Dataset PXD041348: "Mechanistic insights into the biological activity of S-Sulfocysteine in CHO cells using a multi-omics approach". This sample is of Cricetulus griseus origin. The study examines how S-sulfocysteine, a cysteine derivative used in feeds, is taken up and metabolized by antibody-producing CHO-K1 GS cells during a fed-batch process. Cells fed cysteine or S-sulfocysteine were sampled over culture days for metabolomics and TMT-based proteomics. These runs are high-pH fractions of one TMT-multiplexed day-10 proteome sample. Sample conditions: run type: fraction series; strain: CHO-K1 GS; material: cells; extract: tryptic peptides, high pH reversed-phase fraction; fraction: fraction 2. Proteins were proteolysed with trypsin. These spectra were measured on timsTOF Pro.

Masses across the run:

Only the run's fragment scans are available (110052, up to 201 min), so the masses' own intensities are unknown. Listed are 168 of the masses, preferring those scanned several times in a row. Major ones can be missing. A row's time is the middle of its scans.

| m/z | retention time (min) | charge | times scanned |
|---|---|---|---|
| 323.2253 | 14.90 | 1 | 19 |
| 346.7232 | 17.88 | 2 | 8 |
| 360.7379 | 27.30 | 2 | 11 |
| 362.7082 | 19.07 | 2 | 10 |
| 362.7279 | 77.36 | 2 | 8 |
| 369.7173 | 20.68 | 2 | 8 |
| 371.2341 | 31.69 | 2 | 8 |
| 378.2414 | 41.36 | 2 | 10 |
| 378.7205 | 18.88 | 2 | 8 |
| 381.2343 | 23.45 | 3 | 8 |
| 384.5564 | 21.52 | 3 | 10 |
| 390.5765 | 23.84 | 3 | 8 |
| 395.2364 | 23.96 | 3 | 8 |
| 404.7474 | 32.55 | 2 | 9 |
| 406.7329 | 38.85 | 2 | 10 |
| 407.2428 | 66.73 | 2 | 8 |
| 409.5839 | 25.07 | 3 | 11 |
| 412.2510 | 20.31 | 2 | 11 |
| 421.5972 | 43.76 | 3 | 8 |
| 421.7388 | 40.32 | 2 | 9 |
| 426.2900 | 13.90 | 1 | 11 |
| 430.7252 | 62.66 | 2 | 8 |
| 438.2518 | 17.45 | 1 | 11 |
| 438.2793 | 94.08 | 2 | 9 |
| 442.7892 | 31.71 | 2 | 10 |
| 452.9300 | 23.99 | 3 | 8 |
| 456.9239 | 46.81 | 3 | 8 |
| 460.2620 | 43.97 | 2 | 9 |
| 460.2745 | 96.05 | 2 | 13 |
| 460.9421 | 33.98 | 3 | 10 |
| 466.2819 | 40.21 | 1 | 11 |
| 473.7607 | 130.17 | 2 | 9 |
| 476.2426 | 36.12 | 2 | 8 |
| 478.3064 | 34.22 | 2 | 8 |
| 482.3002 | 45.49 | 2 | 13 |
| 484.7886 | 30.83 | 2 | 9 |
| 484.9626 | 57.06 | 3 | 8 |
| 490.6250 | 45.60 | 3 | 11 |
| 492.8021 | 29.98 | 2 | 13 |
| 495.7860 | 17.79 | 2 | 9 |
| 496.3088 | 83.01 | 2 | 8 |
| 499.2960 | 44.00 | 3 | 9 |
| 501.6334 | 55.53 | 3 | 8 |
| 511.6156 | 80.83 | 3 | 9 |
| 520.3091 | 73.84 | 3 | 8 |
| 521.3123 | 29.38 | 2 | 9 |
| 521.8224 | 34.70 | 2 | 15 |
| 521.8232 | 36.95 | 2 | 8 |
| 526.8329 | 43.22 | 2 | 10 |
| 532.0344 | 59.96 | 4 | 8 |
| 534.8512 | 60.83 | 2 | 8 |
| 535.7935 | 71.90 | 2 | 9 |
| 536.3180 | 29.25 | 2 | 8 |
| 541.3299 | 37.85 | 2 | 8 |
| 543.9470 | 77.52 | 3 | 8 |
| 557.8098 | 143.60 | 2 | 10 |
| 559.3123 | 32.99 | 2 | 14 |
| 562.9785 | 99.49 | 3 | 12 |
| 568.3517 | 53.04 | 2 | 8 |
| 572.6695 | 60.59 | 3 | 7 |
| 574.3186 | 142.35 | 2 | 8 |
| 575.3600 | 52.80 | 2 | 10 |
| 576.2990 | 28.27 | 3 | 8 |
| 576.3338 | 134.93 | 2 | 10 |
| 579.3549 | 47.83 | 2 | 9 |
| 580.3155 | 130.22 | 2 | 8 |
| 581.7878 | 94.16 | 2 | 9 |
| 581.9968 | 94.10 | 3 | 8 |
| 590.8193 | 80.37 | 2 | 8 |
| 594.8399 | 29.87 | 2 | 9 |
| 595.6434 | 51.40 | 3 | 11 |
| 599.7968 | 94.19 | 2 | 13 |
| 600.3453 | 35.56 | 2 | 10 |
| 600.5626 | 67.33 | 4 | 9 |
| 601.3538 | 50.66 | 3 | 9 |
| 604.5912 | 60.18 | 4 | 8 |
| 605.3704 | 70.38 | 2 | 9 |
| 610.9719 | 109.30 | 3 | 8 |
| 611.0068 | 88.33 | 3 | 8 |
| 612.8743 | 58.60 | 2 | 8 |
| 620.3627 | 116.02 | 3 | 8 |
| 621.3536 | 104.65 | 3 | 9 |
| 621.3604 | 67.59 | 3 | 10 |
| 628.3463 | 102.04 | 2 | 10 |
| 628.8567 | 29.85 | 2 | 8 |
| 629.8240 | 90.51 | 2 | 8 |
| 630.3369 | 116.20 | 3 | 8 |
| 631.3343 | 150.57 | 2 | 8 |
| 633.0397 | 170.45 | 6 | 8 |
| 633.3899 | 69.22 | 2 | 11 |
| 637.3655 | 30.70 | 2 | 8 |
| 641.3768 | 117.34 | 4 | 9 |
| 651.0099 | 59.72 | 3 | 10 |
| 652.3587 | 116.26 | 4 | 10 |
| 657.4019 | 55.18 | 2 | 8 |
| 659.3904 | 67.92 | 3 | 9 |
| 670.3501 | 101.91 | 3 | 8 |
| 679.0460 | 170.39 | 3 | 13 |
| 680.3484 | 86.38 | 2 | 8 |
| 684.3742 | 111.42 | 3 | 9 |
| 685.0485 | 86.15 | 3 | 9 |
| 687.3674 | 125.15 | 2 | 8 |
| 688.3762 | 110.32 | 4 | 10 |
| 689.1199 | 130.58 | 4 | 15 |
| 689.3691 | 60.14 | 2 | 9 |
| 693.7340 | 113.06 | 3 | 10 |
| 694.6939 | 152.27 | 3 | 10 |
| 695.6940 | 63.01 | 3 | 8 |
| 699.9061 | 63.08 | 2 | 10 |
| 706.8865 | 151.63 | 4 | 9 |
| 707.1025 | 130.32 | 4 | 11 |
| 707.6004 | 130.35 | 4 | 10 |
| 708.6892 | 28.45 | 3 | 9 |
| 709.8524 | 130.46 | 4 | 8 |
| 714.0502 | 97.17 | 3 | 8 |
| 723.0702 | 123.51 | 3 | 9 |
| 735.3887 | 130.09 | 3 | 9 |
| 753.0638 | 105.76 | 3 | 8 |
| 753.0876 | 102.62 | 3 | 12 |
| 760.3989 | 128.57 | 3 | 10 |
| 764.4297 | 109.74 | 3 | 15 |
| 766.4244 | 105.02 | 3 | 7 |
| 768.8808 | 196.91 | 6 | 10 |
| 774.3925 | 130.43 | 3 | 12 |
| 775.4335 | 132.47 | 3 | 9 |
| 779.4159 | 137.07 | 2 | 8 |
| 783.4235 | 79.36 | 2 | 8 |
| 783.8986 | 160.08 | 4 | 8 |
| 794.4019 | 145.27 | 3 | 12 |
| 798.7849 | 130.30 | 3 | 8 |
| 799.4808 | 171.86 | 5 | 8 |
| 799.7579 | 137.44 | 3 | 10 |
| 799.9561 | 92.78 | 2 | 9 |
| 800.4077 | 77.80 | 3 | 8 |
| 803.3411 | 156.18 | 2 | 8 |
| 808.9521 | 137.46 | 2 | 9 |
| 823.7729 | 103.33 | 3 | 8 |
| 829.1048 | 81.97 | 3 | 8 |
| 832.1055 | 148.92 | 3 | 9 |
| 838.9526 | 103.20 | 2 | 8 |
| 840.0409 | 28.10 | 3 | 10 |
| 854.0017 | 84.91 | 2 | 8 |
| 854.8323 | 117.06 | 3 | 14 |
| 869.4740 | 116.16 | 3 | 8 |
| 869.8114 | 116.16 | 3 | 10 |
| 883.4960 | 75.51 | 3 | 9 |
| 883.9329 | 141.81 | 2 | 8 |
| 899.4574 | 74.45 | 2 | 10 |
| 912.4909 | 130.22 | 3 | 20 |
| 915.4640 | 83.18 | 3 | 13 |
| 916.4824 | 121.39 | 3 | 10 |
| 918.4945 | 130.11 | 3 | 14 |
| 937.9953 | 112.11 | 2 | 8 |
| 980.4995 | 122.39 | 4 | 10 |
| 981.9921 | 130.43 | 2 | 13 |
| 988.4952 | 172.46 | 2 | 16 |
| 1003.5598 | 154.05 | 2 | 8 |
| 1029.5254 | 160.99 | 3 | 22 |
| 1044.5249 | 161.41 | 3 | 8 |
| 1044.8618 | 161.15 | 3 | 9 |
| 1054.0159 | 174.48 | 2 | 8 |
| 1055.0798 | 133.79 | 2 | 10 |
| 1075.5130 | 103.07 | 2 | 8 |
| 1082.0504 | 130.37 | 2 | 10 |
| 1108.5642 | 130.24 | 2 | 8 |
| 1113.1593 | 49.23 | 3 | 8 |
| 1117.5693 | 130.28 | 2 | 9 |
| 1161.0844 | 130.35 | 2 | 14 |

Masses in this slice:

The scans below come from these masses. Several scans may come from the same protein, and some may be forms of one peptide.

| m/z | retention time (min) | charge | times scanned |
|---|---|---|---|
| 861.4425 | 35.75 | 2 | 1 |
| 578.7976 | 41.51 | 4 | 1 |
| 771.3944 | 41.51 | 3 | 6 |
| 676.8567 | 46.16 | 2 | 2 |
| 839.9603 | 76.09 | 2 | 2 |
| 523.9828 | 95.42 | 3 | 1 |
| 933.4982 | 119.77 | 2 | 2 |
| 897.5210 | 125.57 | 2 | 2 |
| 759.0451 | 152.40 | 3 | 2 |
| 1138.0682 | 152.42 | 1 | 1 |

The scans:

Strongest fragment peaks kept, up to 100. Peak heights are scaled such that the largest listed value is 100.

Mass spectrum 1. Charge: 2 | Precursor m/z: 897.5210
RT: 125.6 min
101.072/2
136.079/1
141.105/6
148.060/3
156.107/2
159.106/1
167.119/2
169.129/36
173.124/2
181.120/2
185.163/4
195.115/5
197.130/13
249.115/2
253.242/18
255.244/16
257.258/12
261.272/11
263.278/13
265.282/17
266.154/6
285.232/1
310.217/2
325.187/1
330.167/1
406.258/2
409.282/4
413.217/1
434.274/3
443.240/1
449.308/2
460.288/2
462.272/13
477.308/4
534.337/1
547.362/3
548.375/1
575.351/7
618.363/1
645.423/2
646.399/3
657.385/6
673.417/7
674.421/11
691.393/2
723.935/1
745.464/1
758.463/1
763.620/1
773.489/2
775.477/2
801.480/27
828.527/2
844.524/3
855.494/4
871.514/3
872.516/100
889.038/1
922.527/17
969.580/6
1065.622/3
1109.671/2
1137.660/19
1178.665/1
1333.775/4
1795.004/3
Possible identities:
1. [TMTpro]-TAPVQAPPAPVLVTE | confident, 99%
Interpreted peaks: 872.516: b(6), 801.480: b(5), 1137.660: b(9), 922.527: y(9), 197.130: int(PV), 462.272: int(PPAPV), 673.417: b(4), 657.385: y(6), 969.580: b(7), 195.115: int(PP), 1333.775: b(11), 409.282: int(PVLV), 855.494: b(6)-NH3, 477.308: b(2), 148.060: y(1), 844.524: a(6), 101.072: immonium Q, 645.423: a(4), 1109.671: a(9), 406.258: b(1), 773.489: a(5), 167.119: int(PP-CO), 449.308: a(2), 325.187: int(PVQ), 330.167: y(3)-H2O

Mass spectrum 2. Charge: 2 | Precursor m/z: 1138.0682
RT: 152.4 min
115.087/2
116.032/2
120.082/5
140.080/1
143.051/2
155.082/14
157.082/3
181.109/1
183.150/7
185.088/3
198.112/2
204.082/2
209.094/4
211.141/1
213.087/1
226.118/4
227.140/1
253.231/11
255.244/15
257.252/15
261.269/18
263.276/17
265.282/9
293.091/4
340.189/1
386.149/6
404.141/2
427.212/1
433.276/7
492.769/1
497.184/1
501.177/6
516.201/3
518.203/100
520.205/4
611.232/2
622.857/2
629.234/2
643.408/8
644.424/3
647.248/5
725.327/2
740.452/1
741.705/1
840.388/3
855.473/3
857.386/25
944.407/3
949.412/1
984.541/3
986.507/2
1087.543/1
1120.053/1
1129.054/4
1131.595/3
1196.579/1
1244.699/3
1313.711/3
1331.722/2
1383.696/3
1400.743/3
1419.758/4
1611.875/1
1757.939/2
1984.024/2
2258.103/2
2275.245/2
Possible identities:
1. [TMTpro]-QPLPDEFLSSPLEPGAC[Carbamidomethyl]N | confident, 99%
Interpreted peaks: 518.203: y(5), 857.386: y(8), 155.082: int(PG), 643.408: b(3), 433.276: b(1), 501.177: y(5)-NH3, 386.149: int(PGAC[Carbamidomethyl]), 120.082: immonium F, 647.248: y(6), 293.091: y(2), 1129.054: prec-H2O++, 226.118: int(PGA), 1313.711: b(9)-H2O, 984.541: b(6), 1400.743: b(10)-H2O, 944.407: y(9), 1244.699: b(8), 855.473: b(5), 1131.595: b(7), 629.234: y(6)-H2O, 116.032: y(1)-NH3, 1331.722: b(9), 1757.939: b(13), 340.189: int(PLE), 213.087: int(PD), 1611.875: b(12)-NH3, 740.452: b(4)

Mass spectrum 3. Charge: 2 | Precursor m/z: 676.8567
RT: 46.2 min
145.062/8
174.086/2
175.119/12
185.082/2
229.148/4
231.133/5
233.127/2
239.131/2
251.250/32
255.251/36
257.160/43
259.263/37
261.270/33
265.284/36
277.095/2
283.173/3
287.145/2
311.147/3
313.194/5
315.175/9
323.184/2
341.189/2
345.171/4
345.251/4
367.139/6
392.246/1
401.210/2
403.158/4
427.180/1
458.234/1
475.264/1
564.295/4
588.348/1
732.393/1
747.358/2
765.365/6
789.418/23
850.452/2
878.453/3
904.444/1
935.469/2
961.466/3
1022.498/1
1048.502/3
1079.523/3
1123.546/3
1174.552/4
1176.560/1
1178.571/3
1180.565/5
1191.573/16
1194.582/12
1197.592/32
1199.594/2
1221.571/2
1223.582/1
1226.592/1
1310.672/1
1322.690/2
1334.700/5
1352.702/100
Possible identities:
1. [TMTpro]-SGDGGSLGSGVR | confident, 99%
Interpreted peaks: 1352.702: prec, 257.160: y(2)-NH3, 789.418: y(9), 175.119: y(1), 765.365: b(6), 564.295: b(3), 961.466: y(11), 1079.523: b(10), 878.453: b(7), 401.210: y(4)-NH3, 747.358: b(6)-H2O, 935.469: b(8), 850.452: a(7), 588.348: y(6), 392.246: b(1), 1022.498: b(9), 458.234: y(5)-NH3, 904.444: y(10), 732.393: y(8), 475.264: y(5)

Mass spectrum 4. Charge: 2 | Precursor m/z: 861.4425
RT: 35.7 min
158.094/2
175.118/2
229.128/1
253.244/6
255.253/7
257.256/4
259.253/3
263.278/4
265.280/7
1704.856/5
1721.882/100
Possible identities:
1. [TMTpro]-AANAASGAGGSSAAAGAR | tentative, 60%
2. something unlisted | tentative, 40%
Interpreted peaks: 1721.882: prec, 175.118: y(1), 158.094: y(1)-NH3, 229.128: y(2)-NH3

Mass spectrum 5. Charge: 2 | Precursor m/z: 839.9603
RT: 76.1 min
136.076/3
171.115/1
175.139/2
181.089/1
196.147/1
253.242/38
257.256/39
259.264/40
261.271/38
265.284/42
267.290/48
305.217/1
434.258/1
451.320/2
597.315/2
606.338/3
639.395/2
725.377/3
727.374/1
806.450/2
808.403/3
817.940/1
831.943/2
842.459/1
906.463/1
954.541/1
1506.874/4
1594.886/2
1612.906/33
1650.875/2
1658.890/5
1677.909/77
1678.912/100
Possible identities:
1. [TMTpro]-EYQLSDSTK[TMTpro] | fairly confident, 90%
Interpreted peaks: 1678.912: prec, 725.377: b(3), 136.076: immonium Y, 639.395: y(3), 451.320: y(1), 597.315: b(2), 434.258: b(1), 954.541: y(6)

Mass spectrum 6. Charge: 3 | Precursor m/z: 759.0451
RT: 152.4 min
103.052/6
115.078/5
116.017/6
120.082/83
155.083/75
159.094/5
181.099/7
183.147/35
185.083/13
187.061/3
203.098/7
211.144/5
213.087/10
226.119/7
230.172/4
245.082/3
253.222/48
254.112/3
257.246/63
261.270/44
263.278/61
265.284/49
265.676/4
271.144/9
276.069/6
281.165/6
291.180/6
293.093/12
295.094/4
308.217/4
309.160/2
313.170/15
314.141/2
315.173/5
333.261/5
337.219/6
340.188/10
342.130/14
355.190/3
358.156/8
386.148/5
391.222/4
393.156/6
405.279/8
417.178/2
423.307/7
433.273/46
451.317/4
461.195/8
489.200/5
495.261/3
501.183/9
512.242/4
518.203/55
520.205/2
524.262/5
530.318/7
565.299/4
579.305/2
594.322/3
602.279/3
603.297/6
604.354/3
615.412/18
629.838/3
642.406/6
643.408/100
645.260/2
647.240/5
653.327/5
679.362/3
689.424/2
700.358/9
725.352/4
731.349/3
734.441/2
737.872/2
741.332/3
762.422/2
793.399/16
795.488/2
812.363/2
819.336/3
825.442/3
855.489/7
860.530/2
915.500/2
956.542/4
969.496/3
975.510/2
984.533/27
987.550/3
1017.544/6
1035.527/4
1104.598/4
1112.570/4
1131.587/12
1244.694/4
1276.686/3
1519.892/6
The same neutral mass as scan 2, in a different charge state and at about the same time. Shared peaks include scan 2's b(3), b(5), b(6), b(7), b(8), y(2), y(5) and y(6).
Possible identities:
1. [TMTpro]-QPLPDEFLSSPLEPGAC[Carbamidomethyl]N | confident, 99%
Interpreted peaks: 643.408: b(3), 120.082: immonium F, 518.203: y(5), 433.273: b(1), 984.533: b(6), 615.412: a(3), 342.130: int(PDE), 293.093: y(2), 1131.587: b(7), 340.188: int(PLE), 501.183: y(5)-NH3, 405.279: a(1), 855.489: b(5), 226.119: int(PGA), 530.318: b(2), 276.069: y(2)-NH3, 386.148: int(PGAC[Carbamidomethyl]), 647.240: y(6), 489.200: int(PDEF), 956.542: a(6), 565.299: int(PLEPGA), 1244.694: b(8), 602.279: int(PDEFL)

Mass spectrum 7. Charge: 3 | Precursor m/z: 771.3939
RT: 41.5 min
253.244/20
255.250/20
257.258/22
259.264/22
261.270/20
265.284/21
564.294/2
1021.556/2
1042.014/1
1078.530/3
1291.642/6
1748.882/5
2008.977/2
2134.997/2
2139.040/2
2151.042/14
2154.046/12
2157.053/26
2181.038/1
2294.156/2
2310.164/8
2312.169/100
Possible identities:
1. [TMTpro]-SGDGGTSRPGDGGSSGPAGK[TMTpro] | tentative, 60%
2. something unlisted | tentative, 40%
Interpreted peaks: 2312.169: prec, 1291.642: b(11), 1748.882: y(17), 1021.556: y(9), 564.294: b(3)

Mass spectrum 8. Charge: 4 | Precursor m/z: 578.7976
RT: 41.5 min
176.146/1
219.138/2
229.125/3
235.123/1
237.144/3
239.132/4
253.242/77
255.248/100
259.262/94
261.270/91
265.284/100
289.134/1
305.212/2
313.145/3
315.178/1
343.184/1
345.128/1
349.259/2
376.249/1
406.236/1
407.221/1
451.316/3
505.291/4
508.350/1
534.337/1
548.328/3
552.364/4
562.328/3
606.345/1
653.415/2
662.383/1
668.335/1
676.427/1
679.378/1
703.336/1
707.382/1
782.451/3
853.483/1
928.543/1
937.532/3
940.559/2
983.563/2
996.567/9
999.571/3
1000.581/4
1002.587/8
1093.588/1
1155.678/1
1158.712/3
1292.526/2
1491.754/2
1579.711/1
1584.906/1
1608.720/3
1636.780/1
Possible identities:
1. [TMTpro]-SGDGGTSRPGDGGSSGPAGK[TMTpro] | fairly confident, 90%
Interpreted peaks: 451.316: y(1), 305.212: cleaved tag, 508.350: y(2), 1579.711: b(15), 703.336: b(13)++, 1636.780: b(16), 676.427: y(4)

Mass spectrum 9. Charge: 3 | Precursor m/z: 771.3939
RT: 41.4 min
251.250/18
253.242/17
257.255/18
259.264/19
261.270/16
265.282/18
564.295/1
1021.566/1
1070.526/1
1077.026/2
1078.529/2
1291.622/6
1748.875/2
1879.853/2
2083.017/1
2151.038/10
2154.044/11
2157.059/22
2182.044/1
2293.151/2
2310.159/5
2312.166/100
Possible identities:
1. [TMTpro]-SGDGGTSRPGDGGSSGPAGK[TMTpro] | tentative, 60%
2. something unlisted | tentative, 40%
Interpreted peaks: 2312.166: prec, 1291.622: b(11), 1748.875: y(17), 564.295: b(3), 1021.566: y(9)

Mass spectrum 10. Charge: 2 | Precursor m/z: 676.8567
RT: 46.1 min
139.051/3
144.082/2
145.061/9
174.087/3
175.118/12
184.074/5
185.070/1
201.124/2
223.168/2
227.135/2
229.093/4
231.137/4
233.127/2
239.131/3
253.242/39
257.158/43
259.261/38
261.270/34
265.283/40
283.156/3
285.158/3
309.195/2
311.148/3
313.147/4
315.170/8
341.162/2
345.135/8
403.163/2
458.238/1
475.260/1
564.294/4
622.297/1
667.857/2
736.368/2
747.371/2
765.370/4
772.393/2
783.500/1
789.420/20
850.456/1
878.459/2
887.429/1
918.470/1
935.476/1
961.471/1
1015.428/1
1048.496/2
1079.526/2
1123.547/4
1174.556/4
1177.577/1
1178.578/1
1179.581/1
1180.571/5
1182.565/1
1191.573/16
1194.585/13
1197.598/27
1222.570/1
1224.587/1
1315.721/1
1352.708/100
Same precursor as scan 3 and at about the same time. Recurring here: scan 3's b(6), b(7), b(8), b(10), y(1), y(5), y(9) and y(11).
Possible identities:
1. [TMTpro]-SGDGGSLGSGVR | confident, 99%
Interpreted peaks: 1352.708: prec, 257.158: y(2)-NH3, 789.420: y(9), 175.118: y(1), 765.370: b(6), 564.294: b(3), 772.393: y(9)-NH3, 1079.526: b(10), 667.857: prec-H2O++, 747.371: b(6)-H2O, 878.459: b(7), 1179.581: b(11) isotope, 1178.578: b(11), 961.471: y(11), 935.476: b(8), 458.238: y(5)-NH3, 475.260: y(5), 887.429: y(10)-NH3, 850.456: a(7)

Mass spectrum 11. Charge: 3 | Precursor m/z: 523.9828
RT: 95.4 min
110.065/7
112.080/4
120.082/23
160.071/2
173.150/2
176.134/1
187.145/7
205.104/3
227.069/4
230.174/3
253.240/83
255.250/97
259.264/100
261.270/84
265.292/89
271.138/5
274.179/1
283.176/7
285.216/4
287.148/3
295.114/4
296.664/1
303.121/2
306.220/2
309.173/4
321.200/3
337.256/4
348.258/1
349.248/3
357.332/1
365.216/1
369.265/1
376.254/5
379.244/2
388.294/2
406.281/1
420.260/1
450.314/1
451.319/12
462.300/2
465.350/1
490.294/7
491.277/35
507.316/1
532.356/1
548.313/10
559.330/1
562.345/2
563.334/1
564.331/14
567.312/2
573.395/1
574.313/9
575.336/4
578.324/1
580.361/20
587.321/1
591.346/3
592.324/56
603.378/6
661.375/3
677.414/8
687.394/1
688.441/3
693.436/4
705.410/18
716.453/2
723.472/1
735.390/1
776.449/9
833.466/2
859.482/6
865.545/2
Possible identities:
1. [TMTpro]-ADTIATIEK[TMTpro] | confident, 99%
Interpreted peaks: 592.324: b(3), 491.277: b(2), 580.361: y(2), 705.410: b(4), 564.331: a(3), 451.319: y(1), 776.449: b(5), 574.313: b(3)-H2O, 677.414: a(4), 859.482: b(6)-H2O, 376.254: b(1), 562.345: y(2)-H2O, 687.394: b(4)-H2O, 348.258: a(1), 563.334: y(2)-NH3

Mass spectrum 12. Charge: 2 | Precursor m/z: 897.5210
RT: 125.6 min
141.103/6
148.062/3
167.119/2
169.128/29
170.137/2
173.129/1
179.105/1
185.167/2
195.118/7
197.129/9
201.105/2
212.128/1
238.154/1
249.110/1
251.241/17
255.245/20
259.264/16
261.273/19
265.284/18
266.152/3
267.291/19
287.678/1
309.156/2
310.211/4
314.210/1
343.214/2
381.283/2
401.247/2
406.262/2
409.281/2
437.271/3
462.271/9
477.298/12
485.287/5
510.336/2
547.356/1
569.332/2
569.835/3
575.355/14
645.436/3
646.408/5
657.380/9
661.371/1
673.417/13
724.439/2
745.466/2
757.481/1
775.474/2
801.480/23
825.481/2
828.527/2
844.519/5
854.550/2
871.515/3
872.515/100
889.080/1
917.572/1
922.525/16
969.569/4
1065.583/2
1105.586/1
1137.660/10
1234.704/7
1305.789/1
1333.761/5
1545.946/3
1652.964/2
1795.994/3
The same precursor as scan 1 and at about the same time. Shared peaks include that scan's b(5), b(6), b(7), b(9), b(11), y(1), y(6) and y(9).
Possible identities:
1. [TMTpro]-TAPVQAPPAPVLVTE | confident, 99%
Interpreted peaks: 872.515: b(6), 801.480: b(5), 922.525: y(9), 575.355: int(PPAPVL), 673.417: b(4), 477.298: b(2), 1137.660: b(9), 657.380: y(6), 462.271: int(PPAPV), 197.129: int(PV), 1234.704: b(10), 1333.761: b(11), 844.519: a(6), 310.211: int(PVL), 969.569: b(7), 266.152: int(APP), 148.062: y(1), 1545.946: b(13), 409.281: int(PVLV), 406.262: b(1), 825.481: y(8), 1305.789: a(11), 249.110: y(2), 314.210: int(LVT)

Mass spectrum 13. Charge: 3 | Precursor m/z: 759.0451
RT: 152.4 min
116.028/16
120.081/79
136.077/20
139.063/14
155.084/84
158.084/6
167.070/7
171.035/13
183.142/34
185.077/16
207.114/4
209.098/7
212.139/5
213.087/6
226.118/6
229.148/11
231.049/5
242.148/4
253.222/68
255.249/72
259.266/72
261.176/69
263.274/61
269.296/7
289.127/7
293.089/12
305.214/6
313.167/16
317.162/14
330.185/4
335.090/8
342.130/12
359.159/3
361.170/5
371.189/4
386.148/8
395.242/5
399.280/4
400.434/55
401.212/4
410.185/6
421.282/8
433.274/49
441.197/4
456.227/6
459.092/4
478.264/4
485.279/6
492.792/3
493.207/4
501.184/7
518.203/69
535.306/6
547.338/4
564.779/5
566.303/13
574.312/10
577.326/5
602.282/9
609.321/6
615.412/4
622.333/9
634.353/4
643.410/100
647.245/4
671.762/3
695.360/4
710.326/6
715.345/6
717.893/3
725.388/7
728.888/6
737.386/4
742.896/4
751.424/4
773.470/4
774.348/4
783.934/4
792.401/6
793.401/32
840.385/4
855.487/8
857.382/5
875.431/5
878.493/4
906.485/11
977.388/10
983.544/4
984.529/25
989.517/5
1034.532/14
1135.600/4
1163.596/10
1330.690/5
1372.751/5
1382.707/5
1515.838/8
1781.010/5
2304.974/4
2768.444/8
Same precursor as scan 6 and at about the same time. The peaks in common include that scan's b(1), b(3), b(5), b(6), y(2), y(5) and y(6).
Possible identities:
1. [TMTpro]-QPLPDEFLSSPLEPGAC[Carbamidomethyl]N | fairly confident, 90%
Interpreted peaks: 643.410: b(3), 120.081: immonium F, 518.203: y(5), 433.274: b(1), 984.529: b(6), 293.089: y(2), 342.130: int(PDE), 602.282: int(PDEFL), 386.148: int(PGAC[Carbamidomethyl]), 855.487: b(5), 226.118: int(PGA), 305.214: cleaved tag, 857.382: y(8), 615.412: a(3), 647.245: y(6)

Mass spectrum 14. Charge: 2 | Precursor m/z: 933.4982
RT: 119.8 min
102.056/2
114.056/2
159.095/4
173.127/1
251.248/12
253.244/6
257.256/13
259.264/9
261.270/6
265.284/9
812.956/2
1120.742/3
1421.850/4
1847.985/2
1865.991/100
Possible identities:
1. [Acetyl]-AESDWDTVTVLRK[TMTpro] | fairly confident, 90%
Interpreted peaks: 1865.991: prec, 1421.850: y(9), 1120.742: y(7), 114.056: b(1), 102.056: immonium E

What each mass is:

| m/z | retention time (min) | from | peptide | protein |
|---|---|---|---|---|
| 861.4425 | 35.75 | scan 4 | [TMTpro]-AANAASGAGGSSAAAGAR (uncertain) | Cdv3, if the peptide is right |
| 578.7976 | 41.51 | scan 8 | [TMTpro]-SGDGGTSRPGDGGSSGPAGK[TMTpro] | Cdv3 |
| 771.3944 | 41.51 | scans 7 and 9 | [TMTpro]-SGDGGTSRPGDGGSSGPAGK[TMTpro] (uncertain) | Cdv3, if the peptide is right |
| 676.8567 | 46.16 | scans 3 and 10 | [TMTpro]-SGDGGSLGSGVR | Cdv3 |
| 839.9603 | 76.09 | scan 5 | [TMTpro]-EYQLSDSTK[TMTpro] | GNAQ |
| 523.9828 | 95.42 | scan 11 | [TMTpro]-ADTIATIEK[TMTpro] | Ubiquitin carboxyl-terminal hydrolase (A0A061I3Y1) |
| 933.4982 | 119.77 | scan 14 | [Acetyl]-AESDWDTVTVLRK[TMTpro] | Edf1 |
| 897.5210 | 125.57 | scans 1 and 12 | [TMTpro]-TAPVQAPPAPVLVTE | Cdv3 |
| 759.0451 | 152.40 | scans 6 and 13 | [TMTpro]-QPLPDEFLSSPLEPGAC[Carbamidomethyl]N | Ubiquitin carboxyl-terminal hydrolase (A0A061I3Y1) |
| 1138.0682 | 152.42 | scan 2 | [TMTpro]-QPLPDEFLSSPLEPGAC[Carbamidomethyl]N | Ubiquitin carboxyl-terminal hydrolase (A0A061I3Y1) |

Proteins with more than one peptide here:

- Scans 1, 3, 8, 10 and 12: 3 peptides of Protein CDV3 homolog isoform X5 (Cdv3, A0A9J7G167). These scans cover residues 58-69, 82-101 and 167-181 of its 282 residues. Scans 4, 7 and 9 may belong here too.
- Scans 2, 6, 11 and 13: 2 peptides of Ubiquitin carboxyl-terminal hydrolase (H671_4g12611, A0A061I3Y1). These scans cover residues 160-168 and 634-651 of its 964 residues.